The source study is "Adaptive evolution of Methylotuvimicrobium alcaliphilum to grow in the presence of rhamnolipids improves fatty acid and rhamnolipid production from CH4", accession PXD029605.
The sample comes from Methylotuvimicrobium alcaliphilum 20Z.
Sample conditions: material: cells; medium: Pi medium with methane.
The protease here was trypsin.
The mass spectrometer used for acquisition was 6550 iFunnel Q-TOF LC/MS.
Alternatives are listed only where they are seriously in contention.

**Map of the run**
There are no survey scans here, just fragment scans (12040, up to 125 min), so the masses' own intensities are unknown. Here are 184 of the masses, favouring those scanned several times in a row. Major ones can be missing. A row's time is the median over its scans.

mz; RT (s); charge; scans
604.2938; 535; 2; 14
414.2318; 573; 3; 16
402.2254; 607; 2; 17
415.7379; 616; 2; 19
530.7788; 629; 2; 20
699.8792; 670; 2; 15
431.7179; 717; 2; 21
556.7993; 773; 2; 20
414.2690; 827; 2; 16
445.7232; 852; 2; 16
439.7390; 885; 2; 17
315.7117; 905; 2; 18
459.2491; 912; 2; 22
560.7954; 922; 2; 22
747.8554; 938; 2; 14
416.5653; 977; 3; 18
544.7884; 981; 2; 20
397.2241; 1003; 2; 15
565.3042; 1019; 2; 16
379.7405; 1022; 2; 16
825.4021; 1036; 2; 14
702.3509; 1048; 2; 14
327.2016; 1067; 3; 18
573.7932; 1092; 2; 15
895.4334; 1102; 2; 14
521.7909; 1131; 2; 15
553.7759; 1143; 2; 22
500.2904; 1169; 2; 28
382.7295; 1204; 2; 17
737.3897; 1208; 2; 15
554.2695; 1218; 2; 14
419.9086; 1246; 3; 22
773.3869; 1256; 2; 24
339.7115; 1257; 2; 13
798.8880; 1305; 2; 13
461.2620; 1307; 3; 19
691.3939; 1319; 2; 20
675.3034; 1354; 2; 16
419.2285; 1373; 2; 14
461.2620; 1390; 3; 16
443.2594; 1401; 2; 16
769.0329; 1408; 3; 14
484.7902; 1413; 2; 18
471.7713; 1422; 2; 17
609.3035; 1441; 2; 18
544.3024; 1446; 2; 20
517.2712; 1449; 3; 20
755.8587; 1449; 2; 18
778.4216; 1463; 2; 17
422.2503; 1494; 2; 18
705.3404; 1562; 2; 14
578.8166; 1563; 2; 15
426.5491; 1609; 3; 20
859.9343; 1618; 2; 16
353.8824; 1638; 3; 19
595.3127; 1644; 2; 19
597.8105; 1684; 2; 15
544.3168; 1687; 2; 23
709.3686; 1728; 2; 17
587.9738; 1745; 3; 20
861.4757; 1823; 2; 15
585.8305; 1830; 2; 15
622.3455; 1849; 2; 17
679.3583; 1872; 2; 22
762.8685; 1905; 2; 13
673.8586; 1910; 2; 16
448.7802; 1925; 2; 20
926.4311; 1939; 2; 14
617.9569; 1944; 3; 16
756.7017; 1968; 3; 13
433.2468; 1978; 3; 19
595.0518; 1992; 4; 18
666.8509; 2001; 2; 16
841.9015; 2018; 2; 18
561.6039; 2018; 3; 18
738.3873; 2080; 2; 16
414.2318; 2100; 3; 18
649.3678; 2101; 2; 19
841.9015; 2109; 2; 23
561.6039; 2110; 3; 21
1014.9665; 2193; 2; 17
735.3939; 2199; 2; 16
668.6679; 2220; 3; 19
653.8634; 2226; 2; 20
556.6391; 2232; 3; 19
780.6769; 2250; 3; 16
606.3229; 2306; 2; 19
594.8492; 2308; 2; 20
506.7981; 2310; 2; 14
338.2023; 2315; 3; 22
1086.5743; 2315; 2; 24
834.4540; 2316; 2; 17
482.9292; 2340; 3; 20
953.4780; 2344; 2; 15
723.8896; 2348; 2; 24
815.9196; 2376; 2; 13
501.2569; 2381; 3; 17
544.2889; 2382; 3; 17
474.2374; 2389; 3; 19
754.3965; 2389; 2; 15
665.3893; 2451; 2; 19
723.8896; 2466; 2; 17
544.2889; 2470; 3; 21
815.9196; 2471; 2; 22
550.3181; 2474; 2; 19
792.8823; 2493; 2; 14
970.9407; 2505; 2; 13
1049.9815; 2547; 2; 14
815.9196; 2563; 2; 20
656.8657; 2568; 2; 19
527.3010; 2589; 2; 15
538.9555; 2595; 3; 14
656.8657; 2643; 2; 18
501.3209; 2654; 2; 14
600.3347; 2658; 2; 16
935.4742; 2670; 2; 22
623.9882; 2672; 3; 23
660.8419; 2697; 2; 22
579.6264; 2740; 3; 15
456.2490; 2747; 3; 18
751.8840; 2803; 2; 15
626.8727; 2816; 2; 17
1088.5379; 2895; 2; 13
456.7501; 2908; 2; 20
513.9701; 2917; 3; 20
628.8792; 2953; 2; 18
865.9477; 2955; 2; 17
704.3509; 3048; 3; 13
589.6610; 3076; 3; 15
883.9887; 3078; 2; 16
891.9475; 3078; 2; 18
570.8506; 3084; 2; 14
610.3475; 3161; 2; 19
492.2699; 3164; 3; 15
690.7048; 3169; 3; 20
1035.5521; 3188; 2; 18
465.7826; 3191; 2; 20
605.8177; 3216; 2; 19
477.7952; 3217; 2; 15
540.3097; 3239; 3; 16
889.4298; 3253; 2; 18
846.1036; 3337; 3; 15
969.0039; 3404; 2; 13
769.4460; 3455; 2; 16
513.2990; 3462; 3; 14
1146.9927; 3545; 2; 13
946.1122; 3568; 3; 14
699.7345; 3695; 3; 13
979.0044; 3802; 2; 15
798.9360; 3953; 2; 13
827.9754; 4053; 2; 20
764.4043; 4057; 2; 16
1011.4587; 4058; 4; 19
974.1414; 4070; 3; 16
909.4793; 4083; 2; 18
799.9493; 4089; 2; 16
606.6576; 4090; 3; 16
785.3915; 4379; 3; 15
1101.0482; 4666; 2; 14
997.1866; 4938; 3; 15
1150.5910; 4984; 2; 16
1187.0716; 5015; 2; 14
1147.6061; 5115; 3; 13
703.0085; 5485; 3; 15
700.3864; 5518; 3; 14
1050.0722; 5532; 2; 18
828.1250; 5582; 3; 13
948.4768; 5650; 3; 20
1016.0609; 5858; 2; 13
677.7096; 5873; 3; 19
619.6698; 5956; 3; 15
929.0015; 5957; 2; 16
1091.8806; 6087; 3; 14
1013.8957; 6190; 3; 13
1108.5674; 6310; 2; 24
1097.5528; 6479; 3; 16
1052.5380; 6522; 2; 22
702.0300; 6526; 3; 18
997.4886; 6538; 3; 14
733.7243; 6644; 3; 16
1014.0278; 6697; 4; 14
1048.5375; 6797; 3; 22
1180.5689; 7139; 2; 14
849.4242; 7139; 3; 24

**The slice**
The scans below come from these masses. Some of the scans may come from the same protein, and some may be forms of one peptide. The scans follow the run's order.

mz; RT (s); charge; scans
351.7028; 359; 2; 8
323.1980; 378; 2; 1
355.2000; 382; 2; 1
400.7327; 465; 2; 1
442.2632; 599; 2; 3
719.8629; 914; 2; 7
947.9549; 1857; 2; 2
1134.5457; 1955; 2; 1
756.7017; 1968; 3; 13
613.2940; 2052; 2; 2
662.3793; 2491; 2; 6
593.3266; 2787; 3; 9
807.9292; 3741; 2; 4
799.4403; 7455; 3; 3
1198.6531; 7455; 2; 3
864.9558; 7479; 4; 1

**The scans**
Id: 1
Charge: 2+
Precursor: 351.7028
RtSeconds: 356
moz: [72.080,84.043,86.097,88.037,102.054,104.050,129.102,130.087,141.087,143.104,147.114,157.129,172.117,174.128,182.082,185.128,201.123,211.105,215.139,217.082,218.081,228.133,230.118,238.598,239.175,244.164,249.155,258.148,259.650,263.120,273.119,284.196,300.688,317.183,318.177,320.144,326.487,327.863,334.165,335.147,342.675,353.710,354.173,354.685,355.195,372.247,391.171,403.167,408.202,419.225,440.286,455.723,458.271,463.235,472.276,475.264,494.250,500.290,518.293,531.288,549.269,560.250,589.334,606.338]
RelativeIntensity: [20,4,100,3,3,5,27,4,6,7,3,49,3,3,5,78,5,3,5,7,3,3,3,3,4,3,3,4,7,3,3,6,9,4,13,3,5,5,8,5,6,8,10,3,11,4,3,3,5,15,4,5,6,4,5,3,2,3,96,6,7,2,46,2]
Proposed peptide: not identified

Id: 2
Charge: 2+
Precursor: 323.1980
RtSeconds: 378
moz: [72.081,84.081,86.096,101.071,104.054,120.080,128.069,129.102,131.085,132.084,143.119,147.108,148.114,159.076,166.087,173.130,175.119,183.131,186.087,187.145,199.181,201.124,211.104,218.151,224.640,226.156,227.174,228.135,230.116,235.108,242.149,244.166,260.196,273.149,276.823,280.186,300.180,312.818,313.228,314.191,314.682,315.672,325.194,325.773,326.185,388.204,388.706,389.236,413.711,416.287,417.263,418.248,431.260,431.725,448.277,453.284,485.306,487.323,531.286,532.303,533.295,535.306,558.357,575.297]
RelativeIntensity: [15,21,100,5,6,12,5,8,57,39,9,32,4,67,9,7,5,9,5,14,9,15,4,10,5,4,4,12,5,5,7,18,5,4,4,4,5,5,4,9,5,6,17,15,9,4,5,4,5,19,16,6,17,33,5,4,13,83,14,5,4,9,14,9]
Proposed peptide: SAAGVIK
Estimated confidence: 85%
Alternatives: n/a
Source protein: Large ribosomal subunit protein uL22 (rplV, G4STL3)
Assignments: {"V immonium": 72.08, "K-NH3 immonium": 84.08, "L/I immonium": 86.10, "y(1)-H2O": 129.10, "b(2)": 159.08, "int. AGV": 228.14, "b(3)": 230.12, "y(5)++": 244.17, "y(2)": 260.20, "prec-H2O++": 314.19, "y(4)": 416.29, "y(5)": 487.32, "y(6)": 558.36}

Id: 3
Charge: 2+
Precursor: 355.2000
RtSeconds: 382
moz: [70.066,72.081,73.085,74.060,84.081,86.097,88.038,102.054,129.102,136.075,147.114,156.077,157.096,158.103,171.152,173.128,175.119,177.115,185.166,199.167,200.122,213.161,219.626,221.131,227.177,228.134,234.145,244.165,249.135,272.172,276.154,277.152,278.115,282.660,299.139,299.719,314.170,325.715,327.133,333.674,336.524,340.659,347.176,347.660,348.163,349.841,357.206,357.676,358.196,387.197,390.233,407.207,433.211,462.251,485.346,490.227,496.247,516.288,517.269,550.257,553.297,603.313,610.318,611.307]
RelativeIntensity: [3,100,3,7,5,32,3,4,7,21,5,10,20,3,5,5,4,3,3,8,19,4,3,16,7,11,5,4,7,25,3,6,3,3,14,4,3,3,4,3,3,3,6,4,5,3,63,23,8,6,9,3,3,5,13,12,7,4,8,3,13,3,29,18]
Proposed peptide: VGYGVSK
Estimated confidence: 90%
Alternatives: n/a
Source protein: Small ribosomal subunit protein uS5 (rpsE, G4STK1)
Assignments: {"V immonium": 72.08, "V immonium 13C": 73.09, "K-NH3 immonium": 84.08, "a(2)": 129.10, "Y immonium": 136.08, "y(1)": 147.11, "b(2)": 157.10, "y(2)": 234.15, "y(5)++": 277.15, "int. GYG": 278.12, "y(4)": 390.23, "y(5)": 553.30, "y(6)": 610.32}

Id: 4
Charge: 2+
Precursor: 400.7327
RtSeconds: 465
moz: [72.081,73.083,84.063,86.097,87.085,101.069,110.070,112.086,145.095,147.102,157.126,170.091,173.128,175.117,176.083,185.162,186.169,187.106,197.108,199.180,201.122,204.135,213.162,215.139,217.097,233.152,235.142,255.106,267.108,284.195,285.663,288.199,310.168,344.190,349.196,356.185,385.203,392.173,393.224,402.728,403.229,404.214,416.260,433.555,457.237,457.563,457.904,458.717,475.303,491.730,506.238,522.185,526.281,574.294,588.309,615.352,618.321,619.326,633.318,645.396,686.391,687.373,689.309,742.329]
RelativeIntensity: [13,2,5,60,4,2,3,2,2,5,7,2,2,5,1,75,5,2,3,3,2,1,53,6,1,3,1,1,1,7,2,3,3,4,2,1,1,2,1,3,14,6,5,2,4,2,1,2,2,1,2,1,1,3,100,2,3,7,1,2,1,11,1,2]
Proposed peptide: LVGDQIR
Estimated confidence: 90%
Alternatives: n/a
Source protein: Large ribosomal subunit protein uL22 (rplV, G4STL3)
Assignments: {"V immonium": 72.08, "V immonium 13C": 73.08, "L/I immonium": 86.10, "Q immonium": 101.07, "R-NH3 immonium": 112.09, "y(1)": 175.12, "a(2)": 185.16, "b(2)": 213.16, "y(2)": 288.20, "y(6)++": 344.19, "b(4)": 385.20, "y(3)": 416.26, "y(5)": 588.31, "y(6)": 687.37}

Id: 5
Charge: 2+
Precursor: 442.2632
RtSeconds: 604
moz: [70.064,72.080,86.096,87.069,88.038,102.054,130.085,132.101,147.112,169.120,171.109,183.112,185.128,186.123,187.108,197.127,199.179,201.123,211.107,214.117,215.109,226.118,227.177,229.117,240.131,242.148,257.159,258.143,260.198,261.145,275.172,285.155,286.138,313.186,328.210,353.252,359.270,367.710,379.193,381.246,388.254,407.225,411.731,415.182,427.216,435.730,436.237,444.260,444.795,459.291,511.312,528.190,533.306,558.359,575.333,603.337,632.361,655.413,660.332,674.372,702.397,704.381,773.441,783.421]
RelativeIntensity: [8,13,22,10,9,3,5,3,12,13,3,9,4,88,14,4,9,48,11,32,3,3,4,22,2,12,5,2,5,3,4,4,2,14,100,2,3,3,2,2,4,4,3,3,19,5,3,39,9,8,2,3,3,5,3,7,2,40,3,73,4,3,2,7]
Proposed peptide: EVPVAIQK
Estimated confidence: 99%
Alternatives: n/a
Source protein: Small ribosomal subunit protein uS5 (rpsE, G4STK1)
Assignments: {"P immonium": 70.06, "V immonium": 72.08, "L/I immonium": 86.10, "a(1)": 102.05, "y(1)-NH3": 130.09, "y(1)": 147.11, "int. AI": 185.13, "int. VP": 197.13, "a(2)": 201.12, "b(2)-H2O": 211.11, "b(2)": 229.12, "int. IQ": 242.15, "y(2)-H2O": 257.16, "y(2)-NH3": 258.14, "y(2)": 275.17, "int. AIQ": 313.19, "y(6)++": 328.21, "int. PVAI": 381.25, "y(3)": 388.25, "b(4)-H2O": 407.23, "y(4)": 459.29, "y(5)": 558.36, "y(6)": 655.41}

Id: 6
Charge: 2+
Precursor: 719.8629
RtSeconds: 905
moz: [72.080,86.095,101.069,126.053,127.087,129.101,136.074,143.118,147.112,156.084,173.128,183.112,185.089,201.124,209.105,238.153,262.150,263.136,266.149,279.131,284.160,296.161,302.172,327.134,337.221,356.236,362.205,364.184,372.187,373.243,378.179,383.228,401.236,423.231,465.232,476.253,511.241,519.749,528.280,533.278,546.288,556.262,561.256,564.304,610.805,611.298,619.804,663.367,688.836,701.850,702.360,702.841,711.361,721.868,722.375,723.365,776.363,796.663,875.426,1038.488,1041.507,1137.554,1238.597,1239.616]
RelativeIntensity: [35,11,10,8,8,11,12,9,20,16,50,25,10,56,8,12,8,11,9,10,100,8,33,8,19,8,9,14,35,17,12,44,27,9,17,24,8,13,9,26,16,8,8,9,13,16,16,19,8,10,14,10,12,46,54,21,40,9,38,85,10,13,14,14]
Proposed peptide: VTTVYVNEGPTMK
Estimated confidence: 99%
Alternatives: n/a
Source protein: Large ribosomal subunit protein uL22 (rplV, G4STL3)
Assignments: {"V immonium": 72.08, "y(1)-H2O": 129.10, "Y immonium": 136.07, "y(1)": 147.11, "a(2)": 173.13, "b(2)-H2O": 183.11, "b(2)": 201.12, "int. VY": 263.14, "b(3)-H2O": 284.16, "b(3)": 302.17, "int. VYV": 362.21, "int. TVY": 364.18, "a(4)": 373.24, "b(4)-H2O": 383.23, "b(4)": 401.24, "int. TTVY": 465.23, "y(4)": 476.25, "y(9)-NH3++": 511.24, "y(9)++": 519.75, "y(5)": 533.28, "b(5)-H2O": 546.29, "b(5)": 564.30, "y(11)-H2O++": 610.81, "y(11)-NH3++": 611.30, "y(11)++": 619.80, "b(6)": 663.37, "prec-NH3++": 711.36, "y(7)": 776.36, "y(8)": 875.43, "y(9)": 1038.49, "y(10)": 1137.55, "y(11)": 1238.60}

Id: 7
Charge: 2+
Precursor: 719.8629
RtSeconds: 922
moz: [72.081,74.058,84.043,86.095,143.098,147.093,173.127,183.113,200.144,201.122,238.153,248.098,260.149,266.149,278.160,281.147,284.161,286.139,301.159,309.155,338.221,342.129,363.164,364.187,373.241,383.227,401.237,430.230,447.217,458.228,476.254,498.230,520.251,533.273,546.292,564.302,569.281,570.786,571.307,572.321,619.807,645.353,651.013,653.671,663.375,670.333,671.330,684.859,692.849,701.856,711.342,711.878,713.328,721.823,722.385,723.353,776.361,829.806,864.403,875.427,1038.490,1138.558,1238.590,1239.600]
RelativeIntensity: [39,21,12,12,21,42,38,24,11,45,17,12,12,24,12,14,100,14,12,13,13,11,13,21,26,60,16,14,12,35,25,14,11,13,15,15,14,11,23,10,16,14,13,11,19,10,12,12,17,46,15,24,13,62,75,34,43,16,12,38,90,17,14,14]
The same precursor as scan 6 and at about the same time. Shared peaks include that scan's b(6), y(4), y(5), y(7), y(8), y(9), y(11) and y(11)++.
Proposed peptide: VTTVYVNEGPTMK
Estimated confidence: 99%
Alternatives: n/a
Source protein: Large ribosomal subunit protein uL22 (rplV, G4STL3)
Assignments: {"V immonium": 72.08, "E-H2O immonium": 84.04, "a(2)": 173.13, "b(2)-H2O": 183.11, "b(2)": 201.12, "b(3)-H2O": 284.16, "int. TVY": 364.19, "a(4)": 373.24, "b(4)-H2O": 383.23, "b(4)": 401.24, "y(4)": 476.25, "y(5)": 533.27, "b(5)-H2O": 546.29, "b(5)": 564.30, "y(10)++": 569.28, "y(11)++": 619.81, "b(6)-H2O": 645.35, "b(6)": 663.38, "y(12)++": 670.33, "prec-NH3++": 711.34, "y(7)": 776.36, "y(8)": 875.43, "y(9)": 1038.49, "y(11)": 1238.59, "y(11) 13C": 1239.60}

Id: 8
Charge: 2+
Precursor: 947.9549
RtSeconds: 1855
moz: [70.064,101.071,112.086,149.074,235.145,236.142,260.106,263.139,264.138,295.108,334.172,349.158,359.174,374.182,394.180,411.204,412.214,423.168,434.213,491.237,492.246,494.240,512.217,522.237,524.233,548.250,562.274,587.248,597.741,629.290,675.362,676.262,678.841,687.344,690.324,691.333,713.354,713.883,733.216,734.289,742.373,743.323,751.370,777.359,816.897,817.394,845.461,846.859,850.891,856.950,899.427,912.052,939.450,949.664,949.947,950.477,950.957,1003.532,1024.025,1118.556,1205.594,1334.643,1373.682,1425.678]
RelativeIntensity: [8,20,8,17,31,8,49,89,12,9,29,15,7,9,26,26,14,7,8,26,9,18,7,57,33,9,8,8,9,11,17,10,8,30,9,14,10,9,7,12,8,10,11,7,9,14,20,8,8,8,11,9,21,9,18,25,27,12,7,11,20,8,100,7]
Proposed peptide: VYMQPASDGTGIIAGGAMR
Estimated confidence: 99%
Alternatives: n/a
Source protein: Small ribosomal subunit protein uS5 (rpsE, G4STK1)
Assignments: {"P immonium": 70.06, "Q immonium": 101.07, "R-NH3 immonium": 112.09, "a(2)": 235.15, "int. MQ": 260.11, "b(2)": 263.14, "int. YM": 295.11, "b(3)": 394.18, "int. YMQ": 423.17, "y(4)": 434.21, "y(5)": 491.24, "a(4)": 494.24, "b(4)": 522.24, "y(6)": 562.27, "y(7)": 675.36, "y(15)-NH3++": 678.84, "y(15)++": 687.34, "b(6)": 690.32, "y(16)-H2O++": 742.37, "y(16)++": 751.37, "b(7)": 777.36, "y(17)++": 816.90, "y(17)++ 13C": 817.39, "y(9)": 845.46, "prec-NH3++": 939.45, "y(11)": 1003.53, "y(12)": 1118.56, "y(13)": 1205.59, "y(15)": 1373.68}

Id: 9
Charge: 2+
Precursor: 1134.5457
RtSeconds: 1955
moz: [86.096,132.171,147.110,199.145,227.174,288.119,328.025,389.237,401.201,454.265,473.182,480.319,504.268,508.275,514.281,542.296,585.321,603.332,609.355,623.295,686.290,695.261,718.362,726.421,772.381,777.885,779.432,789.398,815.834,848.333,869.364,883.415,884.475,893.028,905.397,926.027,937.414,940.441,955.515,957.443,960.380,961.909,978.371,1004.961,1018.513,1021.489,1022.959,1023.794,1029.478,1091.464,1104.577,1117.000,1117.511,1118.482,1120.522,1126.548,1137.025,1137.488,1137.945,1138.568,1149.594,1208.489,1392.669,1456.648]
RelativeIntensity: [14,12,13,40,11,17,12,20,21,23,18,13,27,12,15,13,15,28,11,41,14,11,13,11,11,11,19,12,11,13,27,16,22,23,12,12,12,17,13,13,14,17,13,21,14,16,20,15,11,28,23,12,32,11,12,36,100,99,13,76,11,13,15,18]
Proposed peptide: LLESAIANAEHNESADVDELK
Estimated confidence: 99%
Alternatives: n/a
Source protein: Large ribosomal subunit protein uL22 (rplV, G4STL3)
Assignments: {"L/I immonium": 86.10, "y(1)": 147.11, "b(2)": 227.17, "int. ESA": 288.12, "y(3)": 389.24, "int. LESA": 401.20, "y(4)": 504.27, "b(5)": 514.28, "y(5)-H2O": 585.32, "y(5)": 603.33, "b(6)-H2O": 609.36, "y(6)": 718.36, "y(7)-NH3": 772.38, "y(7)": 789.40, "b(18)++": 940.44, "b(19)++": 1004.96, "y(19)++": 1021.49, "b(11)": 1149.59, "b(13)": 1392.67, "y(13)": 1456.65}

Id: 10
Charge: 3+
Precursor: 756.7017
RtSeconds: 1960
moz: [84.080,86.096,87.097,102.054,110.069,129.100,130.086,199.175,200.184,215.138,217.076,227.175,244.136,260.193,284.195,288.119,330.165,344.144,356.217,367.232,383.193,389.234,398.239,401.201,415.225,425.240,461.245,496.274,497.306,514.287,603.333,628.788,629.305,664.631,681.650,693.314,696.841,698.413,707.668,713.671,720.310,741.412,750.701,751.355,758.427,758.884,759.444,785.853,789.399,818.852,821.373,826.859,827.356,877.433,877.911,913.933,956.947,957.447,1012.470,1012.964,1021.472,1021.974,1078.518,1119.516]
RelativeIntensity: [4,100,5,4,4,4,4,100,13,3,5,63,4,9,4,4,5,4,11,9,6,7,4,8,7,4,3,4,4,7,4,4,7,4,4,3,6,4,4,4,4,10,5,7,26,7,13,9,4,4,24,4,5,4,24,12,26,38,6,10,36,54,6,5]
Same neutral mass as scan 9, in a different charge state and at about the same time. Recurring here: scan 9's b(2), b(5), y(3), y(5), y(7) and y(19)++.
Proposed peptide: LLESAIANAEHNESADVDELK
Estimated confidence: 99%
Alternatives: n/a
Source protein: Large ribosomal subunit protein uL22 (rplV, G4STL3)
Assignments: {"K-NH3 immonium": 84.08, "L/I immonium": 86.10, "E immonium": 102.05, "y(1)-H2O": 129.10, "y(1)-NH3": 130.09, "b(2)": 227.18, "y(2)": 260.19, "int. ESA": 288.12, "int. LES": 330.17, "int. VDE": 344.14, "b(3)": 356.22, "y(3)": 389.23, "int. LESA": 401.20, "b(4)-H2O": 425.24, "b(5)-H2O": 496.27, "b(5)": 514.29, "y(5)": 603.33, "y(11)++": 628.79, "y(12)++": 693.31, "b(13)++": 696.84, "b(7)": 698.41, "y(13)-NH3++": 720.31, "prec-H2O+++": 750.70, "y(14)++": 785.85, "y(7)": 789.40, "y(15)++": 821.37, "y(16)++": 877.91, "y(18)++": 956.95, "y(18)++ 13C": 957.45, "y(19)-H2O++": 1012.47, "y(19)-NH3++": 1012.96, "y(19)++": 1021.47, "y(19)++ 13C": 1021.97, "y(10)": 1119.52}

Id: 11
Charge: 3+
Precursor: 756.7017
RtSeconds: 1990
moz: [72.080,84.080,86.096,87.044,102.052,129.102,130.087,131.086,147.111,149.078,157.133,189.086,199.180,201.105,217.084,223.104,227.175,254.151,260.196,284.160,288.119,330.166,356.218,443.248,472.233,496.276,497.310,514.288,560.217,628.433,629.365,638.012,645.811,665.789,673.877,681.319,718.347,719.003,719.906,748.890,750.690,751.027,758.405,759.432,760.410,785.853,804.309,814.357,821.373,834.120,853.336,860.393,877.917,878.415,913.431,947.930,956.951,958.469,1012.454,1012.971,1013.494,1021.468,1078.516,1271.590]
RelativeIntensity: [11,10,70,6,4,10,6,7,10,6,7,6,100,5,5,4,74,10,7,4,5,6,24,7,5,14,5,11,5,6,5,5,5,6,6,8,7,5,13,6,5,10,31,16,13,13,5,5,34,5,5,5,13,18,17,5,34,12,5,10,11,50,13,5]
The same precursor as scan 10 and at about the same time. Recurring here: that scan's b(3), b(5), y(2), y(14)++, y(15)++, y(16)++, y(18)++ and y(19)++.
Proposed peptide: LLESAIANAEHNESADVDELK
Estimated confidence: 90%
Alternatives: n/a
Source protein: Large ribosomal subunit protein uL22 (rplV, G4STL3)
Assignments: {"V immonium": 72.08, "K-NH3 immonium": 84.08, "L/I immonium": 86.10, "y(1)-H2O": 129.10, "y(1)-NH3": 130.09, "y(1)": 147.11, "a(2)": 199.18, "b(2)": 227.18, "y(2)": 260.20, "int. ESA": 288.12, "int. LES": 330.17, "b(3)": 356.22, "b(4)": 443.25, "b(5)-H2O": 496.28, "b(5)": 514.29, "y(19)+++": 681.32, "prec-H2O+++": 750.69, "prec-NH3+++": 751.03, "y(14)++": 785.85, "y(15)++": 821.37, "y(16)++": 877.92, "y(16)++ 13C": 878.42, "y(17)++": 913.43, "y(18)-H2O++": 947.93, "y(18)++": 956.95, "y(19)-H2O++": 1012.45, "y(19)-NH3++": 1012.97, "y(19)++": 1021.47}

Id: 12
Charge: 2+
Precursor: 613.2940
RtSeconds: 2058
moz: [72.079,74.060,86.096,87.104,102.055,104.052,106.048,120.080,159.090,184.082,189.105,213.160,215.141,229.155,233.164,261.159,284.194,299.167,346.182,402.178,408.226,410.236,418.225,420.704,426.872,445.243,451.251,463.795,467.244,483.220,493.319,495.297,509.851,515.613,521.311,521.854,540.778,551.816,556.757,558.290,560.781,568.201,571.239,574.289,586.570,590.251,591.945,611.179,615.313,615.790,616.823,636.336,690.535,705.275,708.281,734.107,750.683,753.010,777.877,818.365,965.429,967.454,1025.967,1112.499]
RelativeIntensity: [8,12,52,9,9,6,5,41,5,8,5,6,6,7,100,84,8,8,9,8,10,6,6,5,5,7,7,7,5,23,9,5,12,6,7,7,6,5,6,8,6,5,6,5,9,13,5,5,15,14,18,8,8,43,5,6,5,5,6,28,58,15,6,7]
Proposed peptide: unassigned

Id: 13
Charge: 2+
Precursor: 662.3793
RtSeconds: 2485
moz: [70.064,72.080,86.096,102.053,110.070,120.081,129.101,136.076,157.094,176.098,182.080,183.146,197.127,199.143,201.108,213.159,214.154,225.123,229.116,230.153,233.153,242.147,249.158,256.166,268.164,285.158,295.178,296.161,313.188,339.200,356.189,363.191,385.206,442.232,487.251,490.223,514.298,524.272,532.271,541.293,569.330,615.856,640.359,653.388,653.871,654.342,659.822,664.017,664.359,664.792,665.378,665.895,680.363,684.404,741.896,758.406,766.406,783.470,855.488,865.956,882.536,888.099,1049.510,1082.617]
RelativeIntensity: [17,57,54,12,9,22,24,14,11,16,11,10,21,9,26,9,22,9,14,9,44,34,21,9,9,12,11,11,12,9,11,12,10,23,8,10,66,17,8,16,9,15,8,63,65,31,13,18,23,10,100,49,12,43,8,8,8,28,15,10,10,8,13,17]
Proposed peptide: QLAEVVGIPLER
Estimated confidence: 99%
Alternatives: n/a
Source protein: Translation initiation factor IF-2 (infB, G4T3D5)
Assignments: {"P immonium": 70.06, "V immonium": 72.08, "L/I immonium": 86.10, "E immonium": 102.05, "int. VV": 199.14, "a(2)": 214.15, "b(2)-NH3": 225.12, "int. EV": 229.12, "b(2)": 242.15, "int. VVG": 256.17, "int. GIP": 268.16, "b(3)-H2O": 295.18, "b(3)-NH3": 296.16, "b(3)": 313.19, "int. EVVG": 385.21, "b(4)": 442.23, "y(4)": 514.30, "b(5)-NH3": 524.27, "b(5)": 541.29, "b(6)": 640.36, "prec-H2O++": 653.39, "prec-NH3++": 653.87, "b(7)-NH3": 680.36, "y(6)": 684.40, "y(7)": 783.47, "y(8)": 882.54, "y(10)": 1082.62}

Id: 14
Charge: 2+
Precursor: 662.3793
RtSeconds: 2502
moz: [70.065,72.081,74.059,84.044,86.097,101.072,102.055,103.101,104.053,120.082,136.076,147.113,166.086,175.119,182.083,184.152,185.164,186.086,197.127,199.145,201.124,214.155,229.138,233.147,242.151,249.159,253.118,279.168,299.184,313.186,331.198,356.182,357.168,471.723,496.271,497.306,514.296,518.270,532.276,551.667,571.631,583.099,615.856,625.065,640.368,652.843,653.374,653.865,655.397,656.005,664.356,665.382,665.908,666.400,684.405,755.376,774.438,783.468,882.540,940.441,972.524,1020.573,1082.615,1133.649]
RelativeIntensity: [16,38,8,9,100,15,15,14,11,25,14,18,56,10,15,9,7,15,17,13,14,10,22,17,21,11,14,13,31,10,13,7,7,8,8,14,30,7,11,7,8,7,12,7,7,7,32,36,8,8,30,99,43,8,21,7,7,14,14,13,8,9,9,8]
The same precursor as scan 13 and at about the same time. Shared peaks include scan 13's b(2), b(3), b(6), y(4), y(6), y(7), y(8) and y(10).
Proposed peptide: QLAEVVGIPLER
Estimated confidence: 98%
Alternatives: n/a
Source protein: Translation initiation factor IF-2 (infB, G4T3D5)
Assignments: {"P immonium": 70.07, "V immonium": 72.08, "E-H2O immonium": 84.04, "L/I immonium": 86.10, "a(1)": 101.07, "E immonium": 102.06, "y(1)": 175.12, "a(2)": 214.16, "b(2)": 242.15, "b(3)": 313.19, "y(4)": 514.30, "b(6)": 640.37, "prec-H2O++": 653.37, "prec-NH3++": 653.87, "y(6)-H2O": 666.40, "y(6)": 684.41, "y(7)": 783.47, "y(8)": 882.54, "y(10)": 1082.62}

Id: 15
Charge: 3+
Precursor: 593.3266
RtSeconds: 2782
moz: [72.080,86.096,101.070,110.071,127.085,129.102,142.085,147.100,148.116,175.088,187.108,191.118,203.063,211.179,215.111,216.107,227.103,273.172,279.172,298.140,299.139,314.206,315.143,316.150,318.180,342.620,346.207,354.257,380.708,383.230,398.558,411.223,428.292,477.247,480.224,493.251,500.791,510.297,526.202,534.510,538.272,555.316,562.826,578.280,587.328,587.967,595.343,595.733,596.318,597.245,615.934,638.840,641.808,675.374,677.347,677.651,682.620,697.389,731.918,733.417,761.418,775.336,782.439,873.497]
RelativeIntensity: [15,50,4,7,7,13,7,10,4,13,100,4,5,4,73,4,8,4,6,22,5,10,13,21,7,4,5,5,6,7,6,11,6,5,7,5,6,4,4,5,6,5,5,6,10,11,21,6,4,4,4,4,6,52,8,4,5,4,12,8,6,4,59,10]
Proposed peptide: DVTIPEHIIVSDLAQK
Estimated confidence: 90%
Alternatives: n/a
Source protein: Translation initiation factor IF-2 (infB, G4T3D5)
Assignments: {"V immonium": 72.08, "L/I immonium": 86.10, "Q immonium": 101.07, "H immonium": 110.07, "y(1)-H2O": 129.10, "a(2)": 187.11, "int. PE": 227.10, "b(3)-H2O": 298.14, "int. VTI": 314.21, "b(3)": 316.15, "y(3)": 346.21, "y(7)++": 380.71, "b(4)-H2O": 411.22, "int. IPEH": 477.25, "prec-H2O+++": 587.33, "y(12)++": 675.37, "y(13)++": 731.92, "y(14)++": 782.44, "y(8)": 873.50}

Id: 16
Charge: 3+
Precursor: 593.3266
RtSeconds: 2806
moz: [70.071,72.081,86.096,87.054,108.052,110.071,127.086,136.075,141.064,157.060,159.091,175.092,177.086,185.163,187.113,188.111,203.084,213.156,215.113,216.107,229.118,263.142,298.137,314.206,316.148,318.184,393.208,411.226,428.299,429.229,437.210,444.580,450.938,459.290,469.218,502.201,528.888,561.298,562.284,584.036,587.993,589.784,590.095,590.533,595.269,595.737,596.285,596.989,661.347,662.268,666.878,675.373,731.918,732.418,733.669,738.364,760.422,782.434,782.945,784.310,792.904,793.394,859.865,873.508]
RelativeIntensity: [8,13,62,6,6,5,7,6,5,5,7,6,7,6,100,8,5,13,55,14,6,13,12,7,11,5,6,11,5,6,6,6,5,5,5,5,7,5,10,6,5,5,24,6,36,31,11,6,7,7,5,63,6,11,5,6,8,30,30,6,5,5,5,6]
Same precursor as scan 15 and at about the same time. The peaks in common include scan 15's b(3), y(8), y(12)++, y(13)++ and y(14)++.
Proposed peptide: DVTIPEHIIVSDLAQK
Estimated confidence: 90%
Alternatives: n/a
Source protein: Translation initiation factor IF-2 (infB, G4T3D5)
Assignments: {"V immonium": 72.08, "L/I immonium": 86.10, "H immonium": 110.07, "b(3)-H2O": 298.14, "int. VTI": 314.21, "b(3)": 316.15, "b(4)-H2O": 411.23, "b(4)": 429.23, "y(4)": 459.29, "y(6)": 661.35, "y(12)++": 675.37, "y(13)++": 731.92, "y(13)++ 13C": 732.42, "y(7)": 760.42, "y(14)++": 782.43, "y(8)": 873.51}

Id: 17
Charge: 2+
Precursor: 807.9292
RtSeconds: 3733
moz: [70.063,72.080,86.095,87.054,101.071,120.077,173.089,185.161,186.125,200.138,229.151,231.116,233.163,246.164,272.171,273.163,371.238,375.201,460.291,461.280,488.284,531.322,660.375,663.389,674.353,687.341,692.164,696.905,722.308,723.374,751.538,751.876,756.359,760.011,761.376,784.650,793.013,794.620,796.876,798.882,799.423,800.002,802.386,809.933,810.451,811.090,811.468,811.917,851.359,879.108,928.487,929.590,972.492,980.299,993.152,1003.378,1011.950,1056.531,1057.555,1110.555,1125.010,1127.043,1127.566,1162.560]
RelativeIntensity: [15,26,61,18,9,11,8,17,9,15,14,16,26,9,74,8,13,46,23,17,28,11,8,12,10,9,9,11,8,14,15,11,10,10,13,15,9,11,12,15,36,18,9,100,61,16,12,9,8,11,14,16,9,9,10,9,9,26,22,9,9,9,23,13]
Proposed peptide: LFNIAEQIEDAVPR
Estimated confidence: 90%
Alternatives: n/a
Source protein: TIGR00341 family protein (MEALZ_1683, G4T080)
Assignments: {"P immonium": 70.06, "V immonium": 72.08, "L/I immonium": 86.10, "N immonium": 87.05, "Q immonium": 101.07, "a(2)": 233.16, "y(2)": 272.17, "y(3)": 371.24, "b(3)": 375.20, "a(4)": 460.29, "b(4)": 488.28, "y(7)": 799.42, "y(9)": 1056.53, "y(10)-NH3": 1110.56, "y(10)": 1127.57}

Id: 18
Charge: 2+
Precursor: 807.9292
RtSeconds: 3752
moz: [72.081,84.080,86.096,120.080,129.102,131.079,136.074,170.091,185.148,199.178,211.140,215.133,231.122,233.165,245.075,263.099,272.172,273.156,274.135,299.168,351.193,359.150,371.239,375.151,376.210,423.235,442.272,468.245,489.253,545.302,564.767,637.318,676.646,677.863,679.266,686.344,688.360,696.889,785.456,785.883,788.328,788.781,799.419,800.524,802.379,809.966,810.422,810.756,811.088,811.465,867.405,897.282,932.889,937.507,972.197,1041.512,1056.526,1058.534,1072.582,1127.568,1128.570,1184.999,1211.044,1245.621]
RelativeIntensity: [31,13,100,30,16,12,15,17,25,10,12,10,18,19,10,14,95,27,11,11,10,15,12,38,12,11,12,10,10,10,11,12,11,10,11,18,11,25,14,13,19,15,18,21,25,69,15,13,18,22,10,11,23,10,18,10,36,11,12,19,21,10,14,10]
Same precursor as scan 17 and at about the same time. Shared peaks include scan 17's y(2), y(3), y(7), y(9) and y(10).
Proposed peptide: LFNIAEQIEDAVPR
Estimated confidence: 99%
Alternatives: n/a
Source protein: TIGR00341 family protein (MEALZ_1683, G4T080)
Assignments: {"V immonium": 72.08, "L/I immonium": 86.10, "F immonium": 120.08, "a(2)": 233.17, "y(2)": 272.17, "int. NIA": 299.17, "y(3)": 371.24, "y(4)": 442.27, "y(12)++": 677.86, "y(6)": 686.34, "b(6)": 688.36, "y(7)": 799.42, "b(9)-NH3": 1041.51, "y(9)": 1056.53, "b(9)": 1058.53, "y(10)": 1127.57, "y(10) 13C": 1128.57}

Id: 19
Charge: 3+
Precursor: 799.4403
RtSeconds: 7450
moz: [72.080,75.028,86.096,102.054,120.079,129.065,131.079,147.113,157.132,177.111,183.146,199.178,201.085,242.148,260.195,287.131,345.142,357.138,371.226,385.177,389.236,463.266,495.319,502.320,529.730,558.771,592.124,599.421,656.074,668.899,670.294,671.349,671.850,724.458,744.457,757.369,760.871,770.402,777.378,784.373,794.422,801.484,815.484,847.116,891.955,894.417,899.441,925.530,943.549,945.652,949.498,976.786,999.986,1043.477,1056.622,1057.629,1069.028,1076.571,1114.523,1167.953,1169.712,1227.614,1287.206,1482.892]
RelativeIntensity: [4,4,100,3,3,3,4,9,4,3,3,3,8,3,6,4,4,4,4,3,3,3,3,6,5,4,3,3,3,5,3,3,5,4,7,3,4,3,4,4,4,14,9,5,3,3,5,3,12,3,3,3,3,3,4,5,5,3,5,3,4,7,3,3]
Proposed peptide: TGEGIDDLIEALILQAEILELK
Estimated confidence: 99%
Alternatives: n/a
Source protein: Translation initiation factor IF-2 (infB, G4T3D5)
Assignments: {"L/I immonium": 86.10, "E immonium": 102.05, "a(2)": 131.08, "y(1)": 147.11, "int. EA": 201.09, "int. LQ": 242.15, "y(2)": 260.20, "b(4)": 345.14, "y(3)-H2O": 371.23, "y(3)": 389.24, "y(8)-H2O++": 463.27, "y(4)": 502.32, "y(12)-NH3++": 668.90, "y(6)": 744.46, "y(7)": 815.48, "y(8)-H2O": 925.53, "y(8)": 943.55, "b(10)": 1043.48, "y(9)": 1056.62, "b(11)": 1114.52, "y(10)": 1169.71, "b(12)": 1227.61, "y(13)": 1482.89}

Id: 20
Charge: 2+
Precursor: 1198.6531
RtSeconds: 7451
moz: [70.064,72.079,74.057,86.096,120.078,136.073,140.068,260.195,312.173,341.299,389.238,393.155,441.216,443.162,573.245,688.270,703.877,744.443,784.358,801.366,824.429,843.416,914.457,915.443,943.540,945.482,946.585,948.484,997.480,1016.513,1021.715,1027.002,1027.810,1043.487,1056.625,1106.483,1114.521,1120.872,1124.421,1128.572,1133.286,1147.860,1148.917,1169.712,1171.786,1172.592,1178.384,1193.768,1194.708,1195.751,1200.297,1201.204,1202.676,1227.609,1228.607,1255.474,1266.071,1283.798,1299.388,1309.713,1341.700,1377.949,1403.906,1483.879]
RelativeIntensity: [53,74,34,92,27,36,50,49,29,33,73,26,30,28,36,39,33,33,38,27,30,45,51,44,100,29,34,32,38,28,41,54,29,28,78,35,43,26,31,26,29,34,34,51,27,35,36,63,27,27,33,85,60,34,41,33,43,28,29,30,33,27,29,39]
Same neutral mass as scan 19, in a different charge state and at about the same time. Recurring here: that scan's b(11), b(12), y(2), y(3), y(6), y(8), y(9) and y(10).
Proposed peptide: TGEGIDDLIEALILQAEILELK
Estimated confidence: 99%
Alternatives: n/a
Source protein: Translation initiation factor IF-2 (infB, G4T3D5)
Assignments: {"L/I immonium": 86.10, "y(2)": 260.20, "y(3)": 389.24, "b(6)": 573.25, "b(7)": 688.27, "y(6)": 744.44, "b(8)": 801.37, "b(9)": 914.46, "y(8)": 943.54, "b(10)": 1043.49, "y(9)": 1056.63, "b(11)": 1114.52, "y(10)": 1169.71, "b(12)": 1227.61, "b(12) 13C": 1228.61}

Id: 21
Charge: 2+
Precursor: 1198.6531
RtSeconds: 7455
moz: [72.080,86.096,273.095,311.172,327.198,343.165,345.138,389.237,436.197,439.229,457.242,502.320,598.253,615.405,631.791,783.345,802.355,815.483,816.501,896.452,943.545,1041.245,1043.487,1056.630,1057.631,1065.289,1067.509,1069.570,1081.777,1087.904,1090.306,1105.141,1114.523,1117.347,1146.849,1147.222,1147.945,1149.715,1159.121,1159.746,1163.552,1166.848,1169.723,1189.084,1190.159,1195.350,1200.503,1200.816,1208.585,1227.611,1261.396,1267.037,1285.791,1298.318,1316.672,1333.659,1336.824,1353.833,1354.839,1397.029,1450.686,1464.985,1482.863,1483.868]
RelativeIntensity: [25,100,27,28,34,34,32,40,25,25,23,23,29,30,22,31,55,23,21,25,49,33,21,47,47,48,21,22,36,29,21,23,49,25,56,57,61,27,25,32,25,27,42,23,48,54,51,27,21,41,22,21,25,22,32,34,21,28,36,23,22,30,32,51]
Same precursor as scan 20 and at about the same time. Shared peaks include scan 20's b(10), b(11), b(12), y(3), y(8), y(9) and y(10).
Proposed peptide: TGEGIDDLIEALILQAEILELK
Estimated confidence: 99%
Alternatives: n/a
Source protein: Translation initiation factor IF-2 (infB, G4T3D5)
Assignments: {"L/I immonium": 86.10, "b(4)": 345.14, "y(3)": 389.24, "y(4)": 502.32, "y(5)": 615.41, "b(8)-H2O": 783.35, "y(7)": 815.48, "b(9)-H2O": 896.45, "y(8)": 943.55, "b(10)": 1043.49, "y(9)": 1056.63, "y(9) 13C": 1057.63, "b(11)": 1114.52, "y(10)": 1169.72, "prec-NH3++": 1190.16, "b(12)": 1227.61, "y(12)-NH3": 1336.82, "y(12)": 1353.83, "y(12) 13C": 1354.84, "y(13)": 1482.86, "y(13) 13C": 1483.87}

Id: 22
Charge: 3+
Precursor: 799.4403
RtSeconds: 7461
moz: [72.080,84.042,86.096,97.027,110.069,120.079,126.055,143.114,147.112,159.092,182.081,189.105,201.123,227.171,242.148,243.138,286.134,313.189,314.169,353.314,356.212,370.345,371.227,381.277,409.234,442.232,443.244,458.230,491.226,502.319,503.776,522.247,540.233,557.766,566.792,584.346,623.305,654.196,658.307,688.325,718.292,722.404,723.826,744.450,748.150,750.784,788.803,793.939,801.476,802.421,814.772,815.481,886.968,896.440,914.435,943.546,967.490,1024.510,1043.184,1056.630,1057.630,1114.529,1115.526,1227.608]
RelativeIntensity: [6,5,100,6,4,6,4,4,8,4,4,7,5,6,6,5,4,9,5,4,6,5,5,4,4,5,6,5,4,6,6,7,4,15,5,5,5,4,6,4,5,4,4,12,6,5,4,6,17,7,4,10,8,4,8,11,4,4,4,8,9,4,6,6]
Same precursor as scan 19 and at about the same time. Shared peaks include that scan's b(11), b(12), y(1), y(4), y(6), y(7), y(8) and y(9).
Proposed peptide: TGEGIDDLIEALILQAEILELK
Estimated confidence: 90%
Alternatives: n/a
Source protein: Translation initiation factor IF-2 (infB, G4T3D5)
Assignments: {"L/I immonium": 86.10, "y(1)": 147.11, "int. LQA": 313.19, "int. IEA": 314.17, "y(3)-H2O": 371.23, "int. LQAE": 442.23, "b(5)": 458.23, "y(4)": 502.32, "y(6)": 744.45, "y(7)": 815.48, "b(9)-H2O": 896.44, "b(9)": 914.44, "y(8)": 943.55, "y(9)": 1056.63, "y(9) 13C": 1057.63, "b(11)": 1114.53, "b(11) 13C": 1115.53, "b(12)": 1227.61}

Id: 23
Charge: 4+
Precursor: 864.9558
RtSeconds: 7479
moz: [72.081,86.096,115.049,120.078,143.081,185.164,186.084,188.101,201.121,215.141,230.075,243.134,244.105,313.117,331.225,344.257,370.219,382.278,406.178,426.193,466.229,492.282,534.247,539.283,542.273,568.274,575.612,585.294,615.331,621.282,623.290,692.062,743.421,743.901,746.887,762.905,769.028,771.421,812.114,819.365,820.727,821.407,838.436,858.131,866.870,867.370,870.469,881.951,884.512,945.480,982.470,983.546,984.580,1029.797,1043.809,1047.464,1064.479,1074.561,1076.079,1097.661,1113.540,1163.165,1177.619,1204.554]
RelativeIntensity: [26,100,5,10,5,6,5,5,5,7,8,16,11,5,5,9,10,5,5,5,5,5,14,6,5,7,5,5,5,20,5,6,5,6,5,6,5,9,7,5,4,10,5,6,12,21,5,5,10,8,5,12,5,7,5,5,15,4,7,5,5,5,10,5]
Proposed peptide: IETAVTGVLVIENDIETLAANLINESISSQDGK
Estimated confidence: 90%
Alternatives: n/a
Source protein: TIGR00341 family protein (MEALZ_1683, G4T080)
Assignments: {"V immonium": 72.08, "L/I immonium": 86.10, "int. AA": 143.08, "int. VT": 201.12, "a(2)": 215.14, "int. ND": 230.08, "b(2)": 243.13, "y(5)": 534.25, "b(6)": 615.33, "y(6)": 621.28, "b(8)": 771.42, "y(8)": 821.41, "b(9)": 884.51, "y(18)++": 945.48, "y(10)-NH3": 1047.46, "y(10)": 1064.48}

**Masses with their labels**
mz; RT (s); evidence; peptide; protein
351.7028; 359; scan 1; no label; -
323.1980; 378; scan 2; SAAGVIK; rplV
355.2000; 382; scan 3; VGYGVSK; rpsE
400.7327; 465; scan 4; LVGDQIR; rplV
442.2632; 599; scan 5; EVPVAIQK; rpsE
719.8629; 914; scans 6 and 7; VTTVYVNEGPTMK; rplV
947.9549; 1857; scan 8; VYMQPASDGTGIIAGGAMR; rpsE
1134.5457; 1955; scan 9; LLESAIANAEHNESADVDELK; rplV
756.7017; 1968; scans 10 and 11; LLESAIANAEHNESADVDELK; rplV
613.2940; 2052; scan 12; no label; -
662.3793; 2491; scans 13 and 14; QLAEVVGIPLER; infB
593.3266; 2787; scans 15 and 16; DVTIPEHIIVSDLAQK; infB
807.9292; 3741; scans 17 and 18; LFNIAEQIEDAVPR; TIGR00341 family protein (G4T080)
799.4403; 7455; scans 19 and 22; TGEGIDDLIEALILQAEILELK; infB
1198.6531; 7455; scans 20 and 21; TGEGIDDLIEALILQAEILELK; infB
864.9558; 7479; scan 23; IETAVTGVLVIENDIETLAANLINESISSQDGK; TIGR00341 family protein (G4T080)

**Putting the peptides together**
- Scans 2, 4, 6, 7, 9, 10 and 11: 4 peptides of Large ribosomal subunit protein uL22 (rplV, G4STL3). These scans cover residues 19-25, 42-48 and 50-83 of its 111 residues.
- Scans 3, 5 and 8: 3 peptides of Small ribosomal subunit protein uS5 (rpsE, G4STK1). These scans cover residues 48-54, 57-64 and 96-114 of its 168 residues.
- Scans 13, 14, 15, 16, 19, 20, 21 and 22: 3 peptides of Translation initiation factor IF-2 (infB, G4T3D5). These scans cover residues 8-19, 288-303 and 517-538 of its 869 residues.
- Scans 17, 18 and 23: 2 peptides of TIGR00341 family protein (MEALZ_1683, G4T080). These scans cover residues 93-106 and 182-214 of its 642 residues.